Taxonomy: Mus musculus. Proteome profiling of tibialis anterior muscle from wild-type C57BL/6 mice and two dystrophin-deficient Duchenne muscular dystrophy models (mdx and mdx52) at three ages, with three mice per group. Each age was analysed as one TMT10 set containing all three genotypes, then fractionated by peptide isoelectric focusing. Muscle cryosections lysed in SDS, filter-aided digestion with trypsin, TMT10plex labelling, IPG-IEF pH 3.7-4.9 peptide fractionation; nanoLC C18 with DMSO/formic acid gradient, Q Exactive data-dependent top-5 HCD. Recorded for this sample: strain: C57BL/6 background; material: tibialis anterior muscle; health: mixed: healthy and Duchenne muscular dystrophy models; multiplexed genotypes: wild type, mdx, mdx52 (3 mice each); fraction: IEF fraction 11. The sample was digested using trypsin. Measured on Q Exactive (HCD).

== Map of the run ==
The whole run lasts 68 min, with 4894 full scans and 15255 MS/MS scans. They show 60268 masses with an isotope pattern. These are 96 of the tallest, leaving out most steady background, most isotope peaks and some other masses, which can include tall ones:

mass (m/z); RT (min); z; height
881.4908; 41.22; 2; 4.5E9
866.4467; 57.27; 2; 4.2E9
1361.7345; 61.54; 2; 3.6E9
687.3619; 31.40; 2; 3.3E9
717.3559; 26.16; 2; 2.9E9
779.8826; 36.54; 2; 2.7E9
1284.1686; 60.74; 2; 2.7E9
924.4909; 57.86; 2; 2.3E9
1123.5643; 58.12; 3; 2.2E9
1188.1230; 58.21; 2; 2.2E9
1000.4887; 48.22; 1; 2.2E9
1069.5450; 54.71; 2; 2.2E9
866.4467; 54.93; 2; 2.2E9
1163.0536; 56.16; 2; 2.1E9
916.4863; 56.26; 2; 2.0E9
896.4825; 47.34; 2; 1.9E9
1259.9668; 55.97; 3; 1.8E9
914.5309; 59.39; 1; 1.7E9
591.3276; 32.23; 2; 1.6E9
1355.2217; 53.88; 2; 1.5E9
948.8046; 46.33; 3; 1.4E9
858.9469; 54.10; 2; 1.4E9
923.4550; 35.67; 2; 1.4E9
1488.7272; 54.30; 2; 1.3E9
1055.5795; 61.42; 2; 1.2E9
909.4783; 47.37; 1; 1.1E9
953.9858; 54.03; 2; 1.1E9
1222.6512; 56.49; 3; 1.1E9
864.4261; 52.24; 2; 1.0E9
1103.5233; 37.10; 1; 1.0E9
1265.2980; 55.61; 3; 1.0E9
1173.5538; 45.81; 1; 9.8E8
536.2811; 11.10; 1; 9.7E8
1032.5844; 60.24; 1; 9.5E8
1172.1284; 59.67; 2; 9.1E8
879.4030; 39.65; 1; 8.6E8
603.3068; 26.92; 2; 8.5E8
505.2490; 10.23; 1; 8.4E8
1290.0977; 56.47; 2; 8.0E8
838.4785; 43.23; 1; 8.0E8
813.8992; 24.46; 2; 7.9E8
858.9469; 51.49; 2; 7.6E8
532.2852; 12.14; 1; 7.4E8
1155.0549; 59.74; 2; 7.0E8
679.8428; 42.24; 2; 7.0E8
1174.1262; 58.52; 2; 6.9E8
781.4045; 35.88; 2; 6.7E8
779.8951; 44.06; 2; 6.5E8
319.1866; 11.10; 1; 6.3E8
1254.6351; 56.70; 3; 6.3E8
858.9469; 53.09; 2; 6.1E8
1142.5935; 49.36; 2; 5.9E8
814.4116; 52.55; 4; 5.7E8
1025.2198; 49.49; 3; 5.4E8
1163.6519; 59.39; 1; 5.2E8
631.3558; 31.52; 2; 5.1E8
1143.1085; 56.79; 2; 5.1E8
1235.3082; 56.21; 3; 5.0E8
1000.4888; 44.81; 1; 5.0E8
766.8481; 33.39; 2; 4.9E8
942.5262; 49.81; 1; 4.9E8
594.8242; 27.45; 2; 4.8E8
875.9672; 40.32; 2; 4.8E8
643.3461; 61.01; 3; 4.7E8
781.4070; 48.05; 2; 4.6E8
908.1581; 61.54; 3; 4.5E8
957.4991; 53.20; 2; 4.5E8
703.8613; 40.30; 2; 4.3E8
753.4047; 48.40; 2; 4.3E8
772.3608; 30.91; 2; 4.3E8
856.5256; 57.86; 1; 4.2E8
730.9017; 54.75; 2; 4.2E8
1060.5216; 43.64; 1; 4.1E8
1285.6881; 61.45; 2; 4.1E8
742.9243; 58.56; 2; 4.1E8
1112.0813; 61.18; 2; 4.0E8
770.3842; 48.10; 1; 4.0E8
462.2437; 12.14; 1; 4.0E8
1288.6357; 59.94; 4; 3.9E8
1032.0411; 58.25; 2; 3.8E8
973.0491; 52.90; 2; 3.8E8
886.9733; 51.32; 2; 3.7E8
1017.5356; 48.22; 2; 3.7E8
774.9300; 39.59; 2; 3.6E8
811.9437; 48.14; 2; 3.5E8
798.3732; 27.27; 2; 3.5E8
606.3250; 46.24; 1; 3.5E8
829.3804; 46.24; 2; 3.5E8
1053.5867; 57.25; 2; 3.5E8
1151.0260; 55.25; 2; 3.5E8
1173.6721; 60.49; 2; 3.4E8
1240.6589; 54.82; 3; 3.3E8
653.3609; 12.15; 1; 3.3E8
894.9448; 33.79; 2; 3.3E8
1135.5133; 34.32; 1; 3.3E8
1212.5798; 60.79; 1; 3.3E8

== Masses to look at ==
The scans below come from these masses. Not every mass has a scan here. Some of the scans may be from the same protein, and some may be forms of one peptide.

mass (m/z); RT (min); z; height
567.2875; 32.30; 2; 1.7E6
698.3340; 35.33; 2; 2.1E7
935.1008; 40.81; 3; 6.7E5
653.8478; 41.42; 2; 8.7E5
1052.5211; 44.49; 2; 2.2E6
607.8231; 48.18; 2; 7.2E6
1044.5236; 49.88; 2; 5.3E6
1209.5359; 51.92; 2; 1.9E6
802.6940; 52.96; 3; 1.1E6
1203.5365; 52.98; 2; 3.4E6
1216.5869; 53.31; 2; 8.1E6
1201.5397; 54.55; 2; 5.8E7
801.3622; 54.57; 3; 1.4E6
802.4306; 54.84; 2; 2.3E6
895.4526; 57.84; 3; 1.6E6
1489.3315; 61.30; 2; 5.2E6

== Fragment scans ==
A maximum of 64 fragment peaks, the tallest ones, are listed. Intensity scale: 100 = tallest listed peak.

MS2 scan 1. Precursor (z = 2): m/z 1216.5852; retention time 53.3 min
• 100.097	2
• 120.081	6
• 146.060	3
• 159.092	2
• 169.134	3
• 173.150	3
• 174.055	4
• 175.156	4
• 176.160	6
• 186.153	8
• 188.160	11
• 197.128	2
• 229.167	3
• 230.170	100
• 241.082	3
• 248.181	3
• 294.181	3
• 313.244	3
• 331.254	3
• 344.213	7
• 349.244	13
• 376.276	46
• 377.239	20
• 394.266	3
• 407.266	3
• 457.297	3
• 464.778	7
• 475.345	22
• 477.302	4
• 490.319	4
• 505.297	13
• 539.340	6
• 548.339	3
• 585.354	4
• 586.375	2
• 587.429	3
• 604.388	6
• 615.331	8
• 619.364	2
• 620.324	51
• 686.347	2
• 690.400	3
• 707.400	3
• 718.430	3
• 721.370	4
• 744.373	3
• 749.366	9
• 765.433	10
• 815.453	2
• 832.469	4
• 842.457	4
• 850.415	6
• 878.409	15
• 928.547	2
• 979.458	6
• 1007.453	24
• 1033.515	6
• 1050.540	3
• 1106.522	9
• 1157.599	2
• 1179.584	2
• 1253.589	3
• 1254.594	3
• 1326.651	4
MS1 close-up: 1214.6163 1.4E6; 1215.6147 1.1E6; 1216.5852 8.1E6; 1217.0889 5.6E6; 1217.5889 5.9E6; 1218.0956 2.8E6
Interpretation: (+229.16)-FQDEEEVFEW(+31.99)NNEVK(+229.16), 0.90
From: Alpha-aminoadipic semialdehyde dehydrogenase (Aldh7a1, Q9DBF1)
Marked peaks:
• 100.097	2 ?
• 120.081	6 imm(F)
• 146.060	3 ?
• 159.092	2 imm(W)
• 169.134	3 ?
• 173.150	3 ?
• 174.055	4 ?
• 175.156	4 ?
• 176.160	6 ?
• 186.153	8 ?
• 188.160	11 ?
• 197.128	2 ?
• 229.167	3 ?
• 230.170	100 whole tag
• 241.082	3 ?
• 248.181	3 ?
• 294.181	3 ?
• 313.244	3 ?
• 331.254	3 ?
• 344.213	7 ?
• 349.244	13 a1
• 376.276	46 y1
• 377.239	20 b1
• 394.266	3 ?
• 407.266	3 ?
• 457.297	3 ?
• 464.778	7 ?
• 475.345	22 y2
• 477.302	4 a2
• 490.319	4 ?
• 505.297	13 b2
• 539.340	6 ?
• 548.339	3 ?
• 585.354	4 ?
• 586.375	2 y3-H2O
• 587.429	3 ?
• 604.388	6 y3
• 615.331	8 ?
• 619.364	2 ?
• 620.324	51 b3
• 686.347	2 ?
• 690.400	3 ?
• 707.400	3 ?
• 718.430	3 y4
• 721.370	4 a4
• 744.373	3 ?
• 749.366	9 b4
• 765.433	10 ?
• 815.453	2 y5-NH3
• 832.469	4 y5
• 842.457	4 ?
• 850.415	6 a5
• 878.409	15 b5
• 928.547	2 ?
• 979.458	6 a6
• 1007.453	24 b6
• 1033.515	6 y6-NH3
• 1050.540	3 y6
• 1106.522	9 b7
• 1157.599	2 ?
• 1179.584	2 y7
• 1253.589	3 b8
• 1254.594	3 b8 13C
• 1326.651	4 y8

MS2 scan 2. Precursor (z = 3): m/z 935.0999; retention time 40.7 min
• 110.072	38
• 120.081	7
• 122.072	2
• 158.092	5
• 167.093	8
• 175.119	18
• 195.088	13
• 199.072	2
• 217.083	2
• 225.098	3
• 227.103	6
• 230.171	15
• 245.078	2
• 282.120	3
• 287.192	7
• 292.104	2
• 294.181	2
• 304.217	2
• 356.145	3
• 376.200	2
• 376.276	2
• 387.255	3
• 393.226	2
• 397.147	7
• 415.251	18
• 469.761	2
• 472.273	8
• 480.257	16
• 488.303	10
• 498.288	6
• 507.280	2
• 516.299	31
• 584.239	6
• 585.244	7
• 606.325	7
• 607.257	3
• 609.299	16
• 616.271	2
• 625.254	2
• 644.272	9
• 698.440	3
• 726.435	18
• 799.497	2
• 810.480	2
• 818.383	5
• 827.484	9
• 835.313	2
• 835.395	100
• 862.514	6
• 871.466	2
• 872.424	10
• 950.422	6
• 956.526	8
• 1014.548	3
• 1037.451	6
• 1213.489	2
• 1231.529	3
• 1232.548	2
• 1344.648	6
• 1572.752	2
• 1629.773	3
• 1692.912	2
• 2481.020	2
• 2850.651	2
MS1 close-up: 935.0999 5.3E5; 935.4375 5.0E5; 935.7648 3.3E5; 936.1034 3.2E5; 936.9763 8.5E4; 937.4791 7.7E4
Interpretation: (+229.16)-GQTPLTEGSEDLDGHSDPEESFAR, 0.99
From: Reticulophagy regulator 3 (Retreg3, Q9CQV4)
Marked peaks:
• 110.072	38 imm(H)
• 120.081	7 imm(F)
• 122.072	2 ?
• 158.092	5 y1-NH3
• 167.093	8 int(GH-CO)
• 175.119	18 y1
• 195.088	13 int(GH)
• 199.072	2 int(SE-H2O)
• 217.083	2 int(SE)
• 225.098	3 int(HS)
• 227.103	6 int(PE)
• 230.171	15 whole tag
• 245.078	2 int(ED)
• 282.120	3 int(GHS)
• 287.192	7 b1
• 292.104	2 ?
• 294.181	2 ?
• 304.217	2 ?
• 356.145	3 int(PEE)
• 376.200	2 y3-NH3
• 376.276	2 ?
• 387.255	3 a2
• 393.226	2 y3
• 397.147	7 int(DGHS)
• 415.251	18 b2
• 469.761	2 ?
• 472.273	8 ?
• 480.257	16 y4
• 488.303	10 a3
• 498.288	6 b3-H2O
• 507.280	2 ?
• 516.299	31 b3
• 584.239	6 ?
• 585.244	7 ?
• 606.325	7 ?
• 607.257	3 ?
• 609.299	16 y5
• 616.271	2 y11²⁺
• 625.254	2 ?
• 644.272	9 ?
• 698.440	3 a5
• 726.435	18 b5
• 799.497	2 ?
• 810.480	2 ?
• 818.383	5 ?
• 827.484	9 b6
• 835.313	2 ?
• 835.395	100 y7
• 862.514	6 ?
• 871.466	2 ?
• 872.424	10 ?
• 950.422	6 y8
• 956.526	8 b7
• 1014.548	3 ?
• 1037.451	6 y9
• 1213.489	2 ?
• 1231.529	3 y11
• 1232.548	2 ?
• 1344.648	6 b11
• 1572.752	2 b13
• 1629.773	3 b14
• 1692.912	2 ?
• 2481.020	2 ?
• 2850.651	2 ?

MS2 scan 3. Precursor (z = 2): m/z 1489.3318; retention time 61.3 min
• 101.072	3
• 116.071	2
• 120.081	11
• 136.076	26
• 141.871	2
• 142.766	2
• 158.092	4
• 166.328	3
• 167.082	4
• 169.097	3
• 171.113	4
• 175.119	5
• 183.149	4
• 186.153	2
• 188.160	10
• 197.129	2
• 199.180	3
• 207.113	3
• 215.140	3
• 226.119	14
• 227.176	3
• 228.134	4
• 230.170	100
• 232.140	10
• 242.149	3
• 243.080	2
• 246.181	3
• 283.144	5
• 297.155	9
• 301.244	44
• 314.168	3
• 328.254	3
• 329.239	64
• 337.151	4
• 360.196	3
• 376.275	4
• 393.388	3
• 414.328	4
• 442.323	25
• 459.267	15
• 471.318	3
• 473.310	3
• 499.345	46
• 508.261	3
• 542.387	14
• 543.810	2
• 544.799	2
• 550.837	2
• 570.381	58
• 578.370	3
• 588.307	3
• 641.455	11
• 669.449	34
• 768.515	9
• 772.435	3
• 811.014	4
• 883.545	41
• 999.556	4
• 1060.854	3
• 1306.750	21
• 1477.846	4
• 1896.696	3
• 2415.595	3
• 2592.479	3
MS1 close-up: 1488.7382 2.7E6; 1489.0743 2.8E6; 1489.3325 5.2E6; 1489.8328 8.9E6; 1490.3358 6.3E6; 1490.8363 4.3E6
Interpretation: (+229.16)-VIGAVVDVQFDEGLPPILNALEVQGR, 0.99
From: ATP synthase F(1) complex catalytic subunit beta, mitochondrial (Atp5f1b, P56480)
Marked peaks:
• 101.072	3 imm(Q)
• 116.071	2 ?
• 120.081	11 imm(F)
• 136.076	26 ?
• 141.871	2 ?
• 142.766	2 ?
• 158.092	4 y1-NH3
• 166.328	3 ?
• 167.082	4 ?
• 169.097	3 ?
• 171.113	4 int(IG)
• 175.119	5 y1
• 183.149	4 ?
• 186.153	2 ?
• 188.160	10 ?
• 197.129	2 ?
• 199.180	3 int(IL-CO)
• 207.113	3 ?
• 215.140	3 ?
• 226.119	14 ?
• 227.176	3 int(IL)
• 228.134	4 int(VQ)
• 230.170	100 whole tag
• 232.140	10 y2
• 242.149	3 int(IGA)
• 243.080	2 ?
• 246.181	3 ?
• 283.144	5 ?
• 297.155	9 ?
• 301.244	44 a1
• 314.168	3 int(VVD)
• 328.254	3 ?
• 329.239	64 b1
• 337.151	4 ?
• 360.196	3 y3
• 376.275	4 ?
• 393.388	3 ?
• 414.328	4 a2
• 442.323	25 b2
• 459.267	15 y4
• 471.318	3 ?
• 473.310	3 ?
• 499.345	46 b3
• 508.261	3 ?
• 542.387	14 a4
• 543.810	2 ?
• 544.799	2 ?
• 550.837	2 ?
• 570.381	58 b4
• 578.370	3 ?
• 588.307	3 y5
• 641.455	11 a5
• 669.449	34 b5
• 768.515	9 b6
• 772.435	3 y7
• 811.014	4 ?
• 883.545	41 b7
• 999.556	4 y9
• 1060.854	3 ?
• 1306.750	21 y12
• 1477.846	4 ?
• 1896.696	3 ?
• 2415.595	3 ?
• 2592.479	3 ?

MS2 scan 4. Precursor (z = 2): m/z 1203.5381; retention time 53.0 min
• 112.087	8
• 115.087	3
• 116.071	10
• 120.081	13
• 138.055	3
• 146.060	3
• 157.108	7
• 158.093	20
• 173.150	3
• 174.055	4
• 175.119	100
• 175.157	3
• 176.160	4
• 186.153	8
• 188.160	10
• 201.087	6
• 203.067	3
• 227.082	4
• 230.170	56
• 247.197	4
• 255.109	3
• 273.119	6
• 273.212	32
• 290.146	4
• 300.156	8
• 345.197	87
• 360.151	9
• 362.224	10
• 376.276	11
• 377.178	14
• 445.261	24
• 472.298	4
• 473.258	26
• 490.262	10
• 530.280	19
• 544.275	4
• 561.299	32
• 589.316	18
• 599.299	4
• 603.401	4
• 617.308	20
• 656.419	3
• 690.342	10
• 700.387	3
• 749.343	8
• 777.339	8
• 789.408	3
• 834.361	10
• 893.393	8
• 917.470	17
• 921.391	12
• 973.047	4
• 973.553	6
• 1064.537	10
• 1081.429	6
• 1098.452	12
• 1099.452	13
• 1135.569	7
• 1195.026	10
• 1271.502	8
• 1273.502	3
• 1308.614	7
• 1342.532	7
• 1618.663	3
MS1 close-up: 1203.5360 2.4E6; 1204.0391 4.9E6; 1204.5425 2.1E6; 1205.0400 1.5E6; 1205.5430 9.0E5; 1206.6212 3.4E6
Interpretation: (+229.16)-DQGSC(+57.02)GSC(+57.02)W(+3.99)AFGAVEAISDR, 0.90
From: Cathepsin B (Ctsb, P10605)
Marked peaks:
• 112.087	8 imm(R-NH3)
• 115.087	3 ?
• 116.071	10 ?
• 120.081	13 imm(F)
• 138.055	3 ?
• 146.060	3 ?
• 157.108	7 y1-H2O
• 158.093	20 y1-NH3
• 173.150	3 ?
• 174.055	4 ?
• 175.119	100 y1
• 175.157	3 ?
• 176.160	4 ?
• 186.153	8 ?
• 188.160	10 ?
• 201.087	6 int(EA)
• 203.067	3 int(SD)
• 227.082	4 ?
• 230.170	56 whole tag
• 247.197	4 ?
• 255.109	3 ?
• 273.119	6 y2-NH3
• 273.212	32 ?
• 290.146	4 y2
• 300.156	8 int(AVE)
• 345.197	87 b1
• 360.151	9 y3-NH3
• 362.224	10 ?
• 376.276	11 ?
• 377.178	14 y3
• 445.261	24 a2
• 472.298	4 ?
• 473.258	26 b2
• 490.262	10 y4
• 530.280	19 b3
• 544.275	4 y5-NH3
• 561.299	32 y5
• 589.316	18 a4
• 599.299	4 b4-H2O
• 603.401	4 ?
• 617.308	20 b4
• 656.419	3 ?
• 690.342	10 y6
• 700.387	3 ?
• 749.343	8 a5
• 777.339	8 b5
• 789.408	3 y7
• 834.361	10 b6
• 893.393	8 a7
• 917.470	17 y9
• 921.391	12 b7
• 973.047	4 ?
• 973.553	6 ?
• 1064.537	10 y10
• 1081.429	6 b8
• 1098.452	12 ?
• 1099.452	13 ?
• 1135.569	7 y11
• 1195.026	10 prec-NH3²⁺
• 1271.502	8 b9
• 1273.502	3 ?
• 1308.614	7 y12-NH3
• 1342.532	7 b10
• 1618.663	3 ?

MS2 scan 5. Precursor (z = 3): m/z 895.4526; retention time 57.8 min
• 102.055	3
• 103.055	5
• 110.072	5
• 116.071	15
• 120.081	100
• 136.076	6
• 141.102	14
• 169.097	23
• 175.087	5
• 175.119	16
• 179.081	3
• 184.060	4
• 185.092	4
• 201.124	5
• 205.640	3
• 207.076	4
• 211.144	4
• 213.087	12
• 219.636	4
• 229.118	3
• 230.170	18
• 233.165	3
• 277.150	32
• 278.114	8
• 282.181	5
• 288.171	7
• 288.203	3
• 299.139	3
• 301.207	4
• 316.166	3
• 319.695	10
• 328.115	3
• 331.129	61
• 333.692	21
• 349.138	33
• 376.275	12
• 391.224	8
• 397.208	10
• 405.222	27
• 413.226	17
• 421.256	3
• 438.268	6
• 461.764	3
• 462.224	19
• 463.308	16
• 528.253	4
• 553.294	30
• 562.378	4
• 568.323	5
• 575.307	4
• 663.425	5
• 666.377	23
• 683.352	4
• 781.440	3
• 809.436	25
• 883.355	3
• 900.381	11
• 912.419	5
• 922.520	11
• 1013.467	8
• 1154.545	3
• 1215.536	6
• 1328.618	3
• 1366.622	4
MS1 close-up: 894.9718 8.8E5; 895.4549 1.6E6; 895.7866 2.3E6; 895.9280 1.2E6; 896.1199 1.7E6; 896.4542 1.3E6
Interpretation: (+229.16)-AHDLE(+14.02)LPALDPDLENDDFFVR, 0.90
From: LIM domain only 7 (Lmo7, A0AAQ4VMW3)
Marked peaks:
• 102.055	3 imm(E)
• 103.055	5 ?
• 110.072	5 imm(H)
• 116.071	15 ?
• 120.081	100 imm(F)
• 136.076	6 ?
• 141.102	14 int(PA-CO)
• 169.097	23 int(PA)
• 175.087	5 ?
• 175.119	16 y1
• 179.081	3 ?
• 184.060	4 ?
• 185.092	4 int(DP-CO)
• 201.124	5 int(DL-CO)
• 205.640	3 ?
• 207.076	4 ?
• 211.144	4 int(LP)
• 213.087	12 int(DP)
• 219.636	4 b2²⁺
• 229.118	3 int(DL)
• 230.170	18 whole tag
• 233.165	3 ?
• 277.150	32 b3²⁺
• 278.114	8 ?
• 282.181	5 int(LPA)
• 288.171	7 ?
• 288.203	3 ?
• 299.139	3 ?
• 301.207	4 b1
• 316.166	3 ?
• 319.695	10 ?
• 328.115	3 int(DPD)
• 331.129	61 ?
• 333.692	21 b4²⁺
• 349.138	33 ?
• 376.275	12 ?
• 391.224	8 ?
• 397.208	10 int(PALD)
• 405.222	27 b5²⁺
• 413.226	17 ?
• 421.256	3 y3
• 438.268	6 b2
• 461.764	3 b6²⁺
• 462.224	19 ?
• 463.308	16 ?
• 528.253	4 ?
• 553.294	30 b3
• 562.378	4 ?
• 568.323	5 y4
• 575.307	4 ?
• 663.425	5 ?
• 666.377	23 b4
• 683.352	4 y5
• 781.440	3 a5
• 809.436	25 b5
• 883.355	3 ?
• 900.381	11 ?
• 912.419	5 y7
• 922.520	11 b6
• 1013.467	8 ?
• 1154.545	3 y9
• 1215.536	6 ?
• 1328.618	3 ?
• 1366.622	4 y11

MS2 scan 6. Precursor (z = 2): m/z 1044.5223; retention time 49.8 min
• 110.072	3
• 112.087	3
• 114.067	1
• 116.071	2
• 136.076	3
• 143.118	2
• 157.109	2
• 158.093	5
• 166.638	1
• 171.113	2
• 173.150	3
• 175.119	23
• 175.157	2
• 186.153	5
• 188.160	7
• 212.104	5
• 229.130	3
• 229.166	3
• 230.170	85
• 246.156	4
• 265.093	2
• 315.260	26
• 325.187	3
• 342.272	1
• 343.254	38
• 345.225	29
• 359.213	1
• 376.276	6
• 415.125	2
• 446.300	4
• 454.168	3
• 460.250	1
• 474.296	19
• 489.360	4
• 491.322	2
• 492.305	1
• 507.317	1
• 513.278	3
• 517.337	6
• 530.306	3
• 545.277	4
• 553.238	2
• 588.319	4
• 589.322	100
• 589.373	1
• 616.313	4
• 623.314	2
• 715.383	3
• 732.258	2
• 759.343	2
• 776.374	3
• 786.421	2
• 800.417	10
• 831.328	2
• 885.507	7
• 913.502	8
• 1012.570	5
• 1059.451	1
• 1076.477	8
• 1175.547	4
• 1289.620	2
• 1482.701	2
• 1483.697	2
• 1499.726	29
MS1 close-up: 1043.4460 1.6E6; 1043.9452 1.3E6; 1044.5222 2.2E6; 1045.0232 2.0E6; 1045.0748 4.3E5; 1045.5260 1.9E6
Interpretation: (+229.16)-IMDPNIVGNEH(+15.99)YDVAR, 0.90
From: ATP synthase F(1) complex catalytic subunit beta, mitochondrial (Atp5f1b, P56480)
Marked peaks:
• 110.072	3 imm(H)
• 112.087	3 imm(R-NH3)
• 114.067	1 ?
• 116.071	2 ?
• 136.076	3 imm(Y)
• 143.118	2 int(VA-CO)
• 157.109	2 y1-H2O
• 158.093	5 y1-NH3
• 166.638	1 ?
• 171.113	2 int(VA)
• 173.150	3 ?
• 175.119	23 y1
• 175.157	2 ?
• 186.153	5 ?
• 188.160	7 ?
• 212.104	5 int(PN)
• 229.130	3 y2-NH3
• 229.166	3 ?
• 230.170	85 whole tag
• 246.156	4 y2
• 265.093	2 ?
• 315.260	26 a1
• 325.187	3 int(PNI)
• 342.272	1 ?
• 343.254	38 b1
• 345.225	29 y3
• 359.213	1 ?
• 376.276	6 ?
• 415.125	2 ?
• 446.300	4 a2
• 454.168	3 int(GNEH(+15.99))
• 460.250	1 y4
• 474.296	19 b2
• 489.360	4 ?
• 491.322	2 ?
• 492.305	1 ?
• 507.317	1 ?
• 513.278	3 ?
• 517.337	6 ?
• 530.306	3 ?
• 545.277	4 ?
• 553.238	2 ?
• 588.319	4 ?
• 589.322	100 b3
• 589.373	1 ?
• 616.313	4 ?
• 623.314	2 y5
• 715.383	3 ?
• 732.258	2 ?
• 759.343	2 y6-NH3
• 776.374	3 y6
• 786.421	2 ?
• 800.417	10 b5
• 831.328	2 ?
• 885.507	7 a6
• 913.502	8 b6
• 1012.570	5 b7
• 1059.451	1 y9-NH3
• 1076.477	8 y9
• 1175.547	4 y10
• 1289.620	2 ?
• 1482.701	2 y13-NH3
• 1483.697	2 y13-NH3 13C
• 1499.726	29 y13

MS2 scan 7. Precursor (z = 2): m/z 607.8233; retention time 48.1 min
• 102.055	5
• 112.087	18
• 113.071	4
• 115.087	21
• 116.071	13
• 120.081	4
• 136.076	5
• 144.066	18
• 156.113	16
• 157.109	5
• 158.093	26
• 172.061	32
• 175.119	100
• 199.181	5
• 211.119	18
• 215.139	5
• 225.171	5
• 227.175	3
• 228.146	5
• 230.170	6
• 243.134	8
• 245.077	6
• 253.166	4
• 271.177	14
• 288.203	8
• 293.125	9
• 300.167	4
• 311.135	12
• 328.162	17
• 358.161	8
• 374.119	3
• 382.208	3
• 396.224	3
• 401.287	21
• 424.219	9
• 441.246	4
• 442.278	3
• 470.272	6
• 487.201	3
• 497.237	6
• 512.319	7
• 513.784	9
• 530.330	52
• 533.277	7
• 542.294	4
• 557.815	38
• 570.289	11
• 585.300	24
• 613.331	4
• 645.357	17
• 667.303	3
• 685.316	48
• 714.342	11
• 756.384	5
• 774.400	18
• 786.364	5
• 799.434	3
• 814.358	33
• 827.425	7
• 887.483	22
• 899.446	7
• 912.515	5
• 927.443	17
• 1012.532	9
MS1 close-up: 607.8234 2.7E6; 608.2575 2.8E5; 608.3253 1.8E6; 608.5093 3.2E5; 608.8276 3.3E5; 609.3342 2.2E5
Interpretation: (+42.01)-SVEEQLAQLR, 0.60; another sequence or form, 0.40
From: Keratin, type I cytoskeletal 17 (Krt17, Q9QWL7) (or a close relative), a common contaminant, if the peptide is right
Marked peaks:
• 102.055	5 a1
• 112.087	18 imm(R-NH3)
• 113.071	4 ?
• 115.087	21 ?
• 116.071	13 ?
• 120.081	4 ?
• 136.076	5 ?
• 144.066	18 ?
• 156.113	16 ?
• 157.109	5 y1-H2O
• 158.093	26 y1-NH3
• 172.061	32 ?
• 175.119	100 y1
• 199.181	5 ?
• 211.119	18 ?
• 215.139	5 ?
• 225.171	5 ?
• 227.175	3 ?
• 228.146	5 ?
• 230.170	6 ?
• 243.134	8 ?
• 245.077	6 ?
• 253.166	4 ?
• 271.177	14 y2-NH3
• 288.203	8 y2
• 293.125	9 ?
• 300.167	4 ?
• 311.135	12 ?
• 328.162	17 ?
• 358.161	8 b3
• 374.119	3 ?
• 382.208	3 ?
• 396.224	3 ?
• 401.287	21 ?
• 424.219	9 ?
• 441.246	4 int(QLAQ)
• 442.278	3 ?
• 470.272	6 y4-NH3
• 487.201	3 b4
• 497.237	6 ?
• 512.319	7 ?
• 513.784	9 ?
• 530.330	52 ?
• 533.277	7 ?
• 542.294	4 ?
• 557.815	38 ?
• 570.289	11 ?
• 585.300	24 ?
• 613.331	4 ?
• 645.357	17 ?
• 667.303	3 ?
• 685.316	48 ?
• 714.342	11 ?
• 756.384	5 ?
• 774.400	18 ?
• 786.364	5 ?
• 799.434	3 ?
• 814.358	33 ?
• 827.425	7 ?
• 887.483	22 ?
• 899.446	7 a8
• 912.515	5 ?
• 927.443	17 b8
• 1012.532	9 ?

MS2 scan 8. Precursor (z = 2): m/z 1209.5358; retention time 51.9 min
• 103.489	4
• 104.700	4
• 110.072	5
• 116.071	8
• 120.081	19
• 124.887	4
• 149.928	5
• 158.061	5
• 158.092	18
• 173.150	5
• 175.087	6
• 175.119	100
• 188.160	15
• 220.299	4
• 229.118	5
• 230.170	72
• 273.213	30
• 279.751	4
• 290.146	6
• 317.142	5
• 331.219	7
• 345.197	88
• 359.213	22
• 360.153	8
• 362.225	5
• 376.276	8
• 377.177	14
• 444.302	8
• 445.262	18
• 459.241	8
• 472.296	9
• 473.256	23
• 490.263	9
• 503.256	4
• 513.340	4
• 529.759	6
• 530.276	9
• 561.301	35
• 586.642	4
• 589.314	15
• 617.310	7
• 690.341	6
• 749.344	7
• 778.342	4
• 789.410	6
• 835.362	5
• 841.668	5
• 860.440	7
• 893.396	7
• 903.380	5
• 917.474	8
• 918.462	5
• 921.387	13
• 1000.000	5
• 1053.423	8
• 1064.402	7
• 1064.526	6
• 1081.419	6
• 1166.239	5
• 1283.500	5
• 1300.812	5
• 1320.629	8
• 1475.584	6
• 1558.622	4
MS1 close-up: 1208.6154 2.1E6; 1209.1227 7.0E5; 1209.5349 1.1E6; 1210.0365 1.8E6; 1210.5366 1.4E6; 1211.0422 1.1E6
Relative to scan 4, the neutral mass is about 12.00 Da heavier. Shared peaks include that scan's y2, y3, y4, y5, y6, y7, y9 and y10. Shifted by that mass: that scan's b9 to 1283.500.
Interpretation: (+229.16)-DQGSC(+57.02)GSC(+57.02)W(+15.99)AFGAVEAISDR, 0.90
From: Cathepsin B (Ctsb, P10605)
Marked peaks:
• 103.489	4 ?
• 104.700	4 ?
• 110.072	5 ?
• 116.071	8 ?
• 120.081	19 imm(F)
• 124.887	4 ?
• 149.928	5 ?
• 158.061	5 ?
• 158.092	18 y1-NH3
• 173.150	5 ?
• 175.087	6 ?
• 175.119	100 y1
• 188.160	15 ?
• 220.299	4 ?
• 229.118	5 int(VE)
• 230.170	72 whole tag
• 273.213	30 ?
• 279.751	4 ?
• 290.146	6 y2
• 317.142	5 ?
• 331.219	7 ?
• 345.197	88 b1
• 359.213	22 ?
• 360.153	8 y3-NH3
• 362.225	5 ?
• 376.276	8 ?
• 377.177	14 y3
• 444.302	8 ?
• 445.262	18 a2
• 459.241	8 ?
• 472.296	9 ?
• 473.256	23 b2
• 490.263	9 y4
• 503.256	4 ?
• 513.340	4 ?
• 529.759	6 ?
• 530.276	9 b3
• 561.301	35 y5
• 586.642	4 ?
• 589.314	15 a4
• 617.310	7 b4
• 690.341	6 y6
• 749.344	7 y13²⁺
• 778.342	4 ?
• 789.410	6 y7
• 835.362	5 ?
• 841.668	5 ?
• 860.440	7 y8
• 893.396	7 a7
• 903.380	5 b7-H2O
• 917.474	8 y9
• 918.462	5 ?
• 921.387	13 b7
• 1000.000	5 ?
• 1053.423	8 a8
• 1064.402	7 b8-NH3
• 1064.526	6 y10
• 1081.419	6 b8
• 1166.239	5 ?
• 1283.500	5 b9
• 1300.812	5 ?
• 1320.629	8 y12-NH3
• 1475.584	6 ?
• 1558.622	4 b12

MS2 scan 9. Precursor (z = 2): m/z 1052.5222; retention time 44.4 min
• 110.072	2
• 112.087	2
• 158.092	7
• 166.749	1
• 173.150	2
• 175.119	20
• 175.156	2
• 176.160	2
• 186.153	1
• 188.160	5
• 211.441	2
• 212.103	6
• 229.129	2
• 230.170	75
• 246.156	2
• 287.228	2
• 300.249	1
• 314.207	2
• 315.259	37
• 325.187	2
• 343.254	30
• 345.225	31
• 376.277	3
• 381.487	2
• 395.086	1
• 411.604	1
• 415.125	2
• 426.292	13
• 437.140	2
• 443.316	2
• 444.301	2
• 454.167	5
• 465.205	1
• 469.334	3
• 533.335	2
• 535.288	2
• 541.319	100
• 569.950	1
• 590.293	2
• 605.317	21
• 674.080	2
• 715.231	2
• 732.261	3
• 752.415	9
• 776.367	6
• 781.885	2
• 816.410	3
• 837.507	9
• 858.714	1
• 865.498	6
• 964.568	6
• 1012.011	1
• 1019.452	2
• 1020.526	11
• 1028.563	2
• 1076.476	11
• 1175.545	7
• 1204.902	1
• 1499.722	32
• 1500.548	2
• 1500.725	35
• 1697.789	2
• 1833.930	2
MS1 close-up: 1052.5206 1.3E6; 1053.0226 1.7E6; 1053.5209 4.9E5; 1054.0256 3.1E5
Against scan 6, the neutral mass is about 16.00 Da heavier. The peaks in common include scan 6's b1, y1, y2, y3, y6, y9, y10 and y13. Moved by the same mass: that scan's b3 to 605.317, b5 to 816.410, b7 to 1028.563.
Interpretation: (+229.16)-IM(+15.99)DPNIVGNEH(+15.99)YDVAR, 0.70; another sequence or form, 0.30
From: ATP synthase F(1) complex catalytic subunit beta, mitochondrial (Atp5f1b, P56480), if the peptide is right
Marked peaks:
• 110.072	2 imm(H)
• 112.087	2 imm(R-NH3)
• 158.092	7 y1-NH3
• 166.749	1 ?
• 173.150	2 ?
• 175.119	20 y1
• 175.156	2 ?
• 176.160	2 ?
• 186.153	1 ?
• 188.160	5 ?
• 211.441	2 ?
• 212.103	6 ?
• 229.129	2 y2-NH3
• 230.170	75 whole tag
• 246.156	2 y2
• 287.228	2 ?
• 300.249	1 ?
• 314.207	2 ?
• 315.259	37 a1
• 325.187	2 int(PNI)
• 343.254	30 b1
• 345.225	31 y3
• 376.277	3 ?
• 381.487	2 ?
• 395.086	1 ?
• 411.604	1 ?
• 415.125	2 ?
• 426.292	13 b2-CH4SO
• 437.140	2 ?
• 443.316	2 ?
• 444.301	2 ?
• 454.167	5 int(GNEH(+15.99))
• 465.205	1 ?
• 469.334	3 ?
• 533.335	2 ?
• 535.288	2 ?
• 541.319	100 b3-CH4SO
• 569.950	1 ?
• 590.293	2 ?
• 605.317	21 b3
• 674.080	2 ?
• 715.231	2 ?
• 732.261	3 ?
• 752.415	9 b5-CH4SO
• 776.367	6 y6
• 781.885	2 ?
• 816.410	3 b5
• 837.507	9 ?
• 858.714	1 ?
• 865.498	6 b6-CH4SO
• 964.568	6 b7-CH4SO
• 1012.011	1 ?
• 1019.452	2 y8
• 1020.526	11 prec-CH4SO²⁺
• 1028.563	2 b7
• 1076.476	11 y9
• 1175.545	7 y10
• 1204.902	1 ?
• 1499.722	32 y13
• 1500.548	2 ?
• 1500.725	35 y13 13C
• 1697.789	2 y15-CH4SO
• 1833.930	2 ?

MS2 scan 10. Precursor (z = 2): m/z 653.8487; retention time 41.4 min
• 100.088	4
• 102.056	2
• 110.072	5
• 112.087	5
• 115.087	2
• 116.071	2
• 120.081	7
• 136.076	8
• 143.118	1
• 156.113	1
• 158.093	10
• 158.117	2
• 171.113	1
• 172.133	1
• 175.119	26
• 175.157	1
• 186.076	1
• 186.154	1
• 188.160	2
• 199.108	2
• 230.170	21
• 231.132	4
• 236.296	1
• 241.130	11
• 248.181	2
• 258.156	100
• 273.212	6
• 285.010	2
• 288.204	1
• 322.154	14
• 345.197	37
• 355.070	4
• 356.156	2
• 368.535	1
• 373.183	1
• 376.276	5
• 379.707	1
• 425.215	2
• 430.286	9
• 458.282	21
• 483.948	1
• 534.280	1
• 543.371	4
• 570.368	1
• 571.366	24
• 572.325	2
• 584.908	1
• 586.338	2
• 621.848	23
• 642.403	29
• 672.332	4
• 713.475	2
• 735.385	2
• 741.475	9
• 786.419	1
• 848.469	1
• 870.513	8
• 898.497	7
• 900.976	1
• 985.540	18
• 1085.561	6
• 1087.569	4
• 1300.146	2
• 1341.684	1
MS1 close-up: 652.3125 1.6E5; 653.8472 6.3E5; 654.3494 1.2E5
Interpretation: (+229.16)-DILAVEDM(+15.99)R, 0.99
From: Ubiquitin carboxyl-terminal hydrolase 25 (Usp25, P57080)
Marked peaks:
• 100.088	4 ?
• 102.056	2 imm(E)
• 110.072	5 ?
• 112.087	5 imm(R-NH3)
• 115.087	2 ?
• 116.071	2 ?
• 120.081	7 ?
• 136.076	8 ?
• 143.118	1 int(AV-CO)
• 156.113	1 ?
• 158.093	10 y1-NH3
• 158.117	2 ?
• 171.113	1 int(AV)
• 172.133	1 ?
• 175.119	26 y1
• 175.157	1 ?
• 186.076	1 ?
• 186.154	1 ?
• 188.160	2 ?
• 199.108	2 ?
• 230.170	21 whole tag
• 231.132	4 ?
• 236.296	1 ?
• 241.130	11 ?
• 248.181	2 ?
• 258.156	100 y2-CH4SO
• 273.212	6 ?
• 285.010	2 ?
• 288.204	1 ?
• 322.154	14 y2
• 345.197	37 b1
• 355.070	4 ?
• 356.156	2 ?
• 368.535	1 ?
• 373.183	1 y3-CH4SO
• 376.276	5 ?
• 379.707	1 ?
• 425.215	2 y7²⁺
• 430.286	9 a2
• 458.282	21 b2
• 483.948	1 ?
• 534.280	1 ?
• 543.371	4 a3
• 570.368	1 ?
• 571.366	24 b3
• 572.325	2 ?
• 584.908	1 ?
• 586.338	2 ?
• 621.848	23 prec-CH4SO²⁺
• 642.403	29 b4
• 672.332	4 y6-CH4SO
• 713.475	2 a5
• 735.385	2 ?
• 741.475	9 b5
• 786.419	1 ?
• 848.469	1 ?
• 870.513	8 b6
• 898.497	7 y8-CH4SO
• 900.976	1 ?
• 985.540	18 b7
• 1085.561	6 ?
• 1087.569	4 ?
• 1300.146	2 ?
• 1341.684	1 ?

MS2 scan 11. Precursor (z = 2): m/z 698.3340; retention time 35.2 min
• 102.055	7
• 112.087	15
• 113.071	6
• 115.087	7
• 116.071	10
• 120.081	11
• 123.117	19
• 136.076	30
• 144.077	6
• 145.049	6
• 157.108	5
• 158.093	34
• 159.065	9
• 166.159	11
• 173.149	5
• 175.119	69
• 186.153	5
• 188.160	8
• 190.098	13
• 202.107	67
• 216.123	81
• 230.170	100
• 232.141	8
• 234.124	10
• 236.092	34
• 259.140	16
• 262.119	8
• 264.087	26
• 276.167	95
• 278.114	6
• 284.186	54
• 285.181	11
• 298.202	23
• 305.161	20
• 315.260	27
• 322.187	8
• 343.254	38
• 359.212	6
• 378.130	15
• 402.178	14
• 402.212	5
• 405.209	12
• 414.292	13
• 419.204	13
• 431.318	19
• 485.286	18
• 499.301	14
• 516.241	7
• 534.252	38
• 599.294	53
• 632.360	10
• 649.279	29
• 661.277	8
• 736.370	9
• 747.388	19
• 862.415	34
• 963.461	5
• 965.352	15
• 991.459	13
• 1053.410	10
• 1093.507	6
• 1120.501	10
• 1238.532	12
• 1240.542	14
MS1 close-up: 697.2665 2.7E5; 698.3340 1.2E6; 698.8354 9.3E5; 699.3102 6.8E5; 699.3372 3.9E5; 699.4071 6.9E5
Interpretation: (+229.16)-IAW(+31.99)DDEETR, 0.90
From: Propionyl-CoA carboxylase alpha chain, mitochondrial (Pcca, Q91ZA3)
Marked peaks:
• 102.055	7 imm(E)
• 112.087	15 imm(R-NH3)
• 113.071	6 ?
• 115.087	7 ?
• 116.071	10 ?
• 120.081	11 ?
• 123.117	19 ?
• 136.076	30 ?
• 144.077	6 ?
• 145.049	6 ?
• 157.108	5 y1-H2O
• 158.093	34 y1-NH3
• 159.065	9 ?
• 166.159	11 ?
• 173.149	5 ?
• 175.119	69 y1
• 186.153	5 ?
• 188.160	8 ?
• 190.098	13 ?
• 202.107	67 ?
• 216.123	81 ?
• 230.170	100 whole tag
• 232.141	8 ?
• 234.124	10 ?
• 236.092	34 ?
• 259.140	16 y2-NH3
• 262.119	8 ?
• 264.087	26 ?
• 276.167	95 y2
• 278.114	6 ?
• 284.186	54 ?
• 285.181	11 ?
• 298.202	23 ?
• 305.161	20 ?
• 315.260	27 a1
• 322.187	8 ?
• 343.254	38 b1
• 359.212	6 ?
• 378.130	15 ?
• 402.178	14 ?
• 402.212	5 ?
• 405.209	12 y3
• 414.292	13 b2
• 419.204	13 ?
• 431.318	19 ?
• 485.286	18 ?
• 499.301	14 ?
• 516.241	7 y4-H2O
• 534.252	38 y4
• 599.294	53 ?
• 632.360	10 b3
• 649.279	29 y5
• 661.277	8 ?
• 736.370	9 ?
• 747.388	19 b4
• 862.415	34 b5
• 963.461	5 a6
• 965.352	15 y7-NH3
• 991.459	13 b6
• 1053.410	10 y8
• 1093.507	6 ?
• 1120.501	10 b7
• 1238.532	12 ?
• 1240.542	14 ?

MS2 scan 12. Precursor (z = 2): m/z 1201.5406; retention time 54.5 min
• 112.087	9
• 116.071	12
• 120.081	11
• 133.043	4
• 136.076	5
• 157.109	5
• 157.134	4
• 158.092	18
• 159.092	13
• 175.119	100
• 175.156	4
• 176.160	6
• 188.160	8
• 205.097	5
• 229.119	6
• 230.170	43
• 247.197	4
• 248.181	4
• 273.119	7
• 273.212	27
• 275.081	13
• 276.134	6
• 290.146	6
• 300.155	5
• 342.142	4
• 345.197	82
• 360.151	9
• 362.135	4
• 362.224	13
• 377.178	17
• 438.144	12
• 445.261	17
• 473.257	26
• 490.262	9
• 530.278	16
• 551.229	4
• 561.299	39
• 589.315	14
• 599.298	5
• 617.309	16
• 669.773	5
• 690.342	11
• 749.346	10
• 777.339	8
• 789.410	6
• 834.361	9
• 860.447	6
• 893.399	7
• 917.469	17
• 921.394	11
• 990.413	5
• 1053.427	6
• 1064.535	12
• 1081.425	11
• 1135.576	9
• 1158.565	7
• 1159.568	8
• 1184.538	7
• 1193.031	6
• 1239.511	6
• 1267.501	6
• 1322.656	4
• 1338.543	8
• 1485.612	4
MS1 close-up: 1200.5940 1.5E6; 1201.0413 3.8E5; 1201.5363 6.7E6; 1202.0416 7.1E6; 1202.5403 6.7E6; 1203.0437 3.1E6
Relative to scan 4, this peptide measures about 3.99 Da lighter. The peaks in common include scan 4's y3, y4, y5, y6, y7, y9, y10 and y11. Shifted by that mass: that scan's b9 to 1267.501, b10 to 1338.543.
Interpretation: (+229.16)-DQGSC(+57.02)GSC(+57.02)WAFGAVEAISDR, 0.99
From: Cathepsin B (Ctsb, P10605)
Marked peaks:
• 112.087	9 imm(R-NH3)
• 116.071	12 ?
• 120.081	11 imm(F)
• 133.043	4 imm(C(cam))
• 136.076	5 ?
• 157.109	5 y1-H2O
• 157.134	4 ?
• 158.092	18 y1-NH3
• 159.092	13 imm(W)
• 175.119	100 y1
• 175.156	4 ?
• 176.160	6 ?
• 188.160	8 ?
• 205.097	5 int(FG)
• 229.119	6 int(VE)
• 230.170	43 whole tag
• 247.197	4 ?
• 248.181	4 ?
• 273.119	7 y2-NH3
• 273.212	27 ?
• 275.081	13 ?
• 276.134	6 int(AFG)
• 290.146	6 y2
• 300.155	5 int(AVE)
• 342.142	4 ?
• 345.197	82 b1
• 360.151	9 y3-NH3
• 362.135	4 ?
• 362.224	13 ?
• 377.178	17 y3
• 438.144	12 ?
• 445.261	17 a2
• 473.257	26 b2
• 490.262	9 y4
• 530.278	16 b3
• 551.229	4 ?
• 561.299	39 y5
• 589.315	14 a4
• 599.298	5 b4-H2O
• 617.309	16 b4
• 669.773	5 ?
• 690.342	11 y6
• 749.346	10 a5
• 777.339	8 b5
• 789.410	6 y7
• 834.361	9 b6
• 860.447	6 y8
• 893.399	7 a7
• 917.469	17 y9
• 921.394	11 b7
• 990.413	5 ?
• 1053.427	6 a8
• 1064.535	12 y10
• 1081.425	11 b8
• 1135.576	9 y11
• 1158.565	7 ?
• 1159.568	8 ?
• 1184.538	7 ?
• 1193.031	6 prec-NH3²⁺
• 1239.511	6 a9
• 1267.501	6 b9
• 1322.656	4 ?
• 1338.543	8 b10
• 1485.612	4 b11

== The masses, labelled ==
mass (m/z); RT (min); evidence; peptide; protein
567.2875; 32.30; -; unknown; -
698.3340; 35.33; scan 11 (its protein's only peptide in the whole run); (+229.16)-IAW(+31.99)DDEETR; Pcca (rests on one peptide)
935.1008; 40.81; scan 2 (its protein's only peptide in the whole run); (+229.16)-GQTPLTEGSEDLDGHSDPEESFAR; Retreg3 (rests on one peptide)
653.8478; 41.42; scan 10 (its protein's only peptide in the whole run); (+229.16)-DILAVEDM(+15.99)R; Usp25 (rests on one peptide)
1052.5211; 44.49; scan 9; (+229.16)-IM(+15.99)DPNIVGNEH(+15.99)YDVAR (uncertain); Atp5f1b, if the peptide is right
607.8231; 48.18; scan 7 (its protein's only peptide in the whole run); (+42.01)-SVEEQLAQLR (uncertain); Krt17 (or a close relative), a contaminant, if the peptide is right (rests on one peptide)
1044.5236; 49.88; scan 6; (+229.16)-IMDPNIVGNEH(+15.99)YDVAR; Atp5f1b
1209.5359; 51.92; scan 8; (+229.16)-DQGSC(+57.02)GSC(+57.02)W(+15.99)AFGAVEAISDR; Ctsb
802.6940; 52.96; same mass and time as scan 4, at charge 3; (+229.16)-DQGSC(+57.02)GSC(+57.02)W(+3.99)AFGAVEAISDR; Ctsb
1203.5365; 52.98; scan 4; (+229.16)-DQGSC(+57.02)GSC(+57.02)W(+3.99)AFGAVEAISDR; Ctsb
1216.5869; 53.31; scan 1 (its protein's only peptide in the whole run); (+229.16)-FQDEEEVFEW(+31.99)NNEVK(+229.16); Aldh7a1 (rests on one peptide)
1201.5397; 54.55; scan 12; (+229.16)-DQGSC(+57.02)GSC(+57.02)WAFGAVEAISDR; Ctsb
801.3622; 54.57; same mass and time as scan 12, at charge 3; (+229.16)-DQGSC(+57.02)GSC(+57.02)WAFGAVEAISDR; Ctsb
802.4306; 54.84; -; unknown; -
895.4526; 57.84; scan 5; (+229.16)-AHDLE(+14.02)LPALDPDLENDDFFVR; Lmo7
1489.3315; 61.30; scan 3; (+229.16)-VIGAVVDVQFDEGLPPILNALEVQGR; Atp5f1b

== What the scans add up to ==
- Scans 3 and 6: 2 peptides of ATP synthase F(1) complex catalytic subunit beta, mitochondrial (Atp5f1b, P56480). These scans cover residues 66-91 and 407-422 of its 529 residues. Scan 9 may belong here too.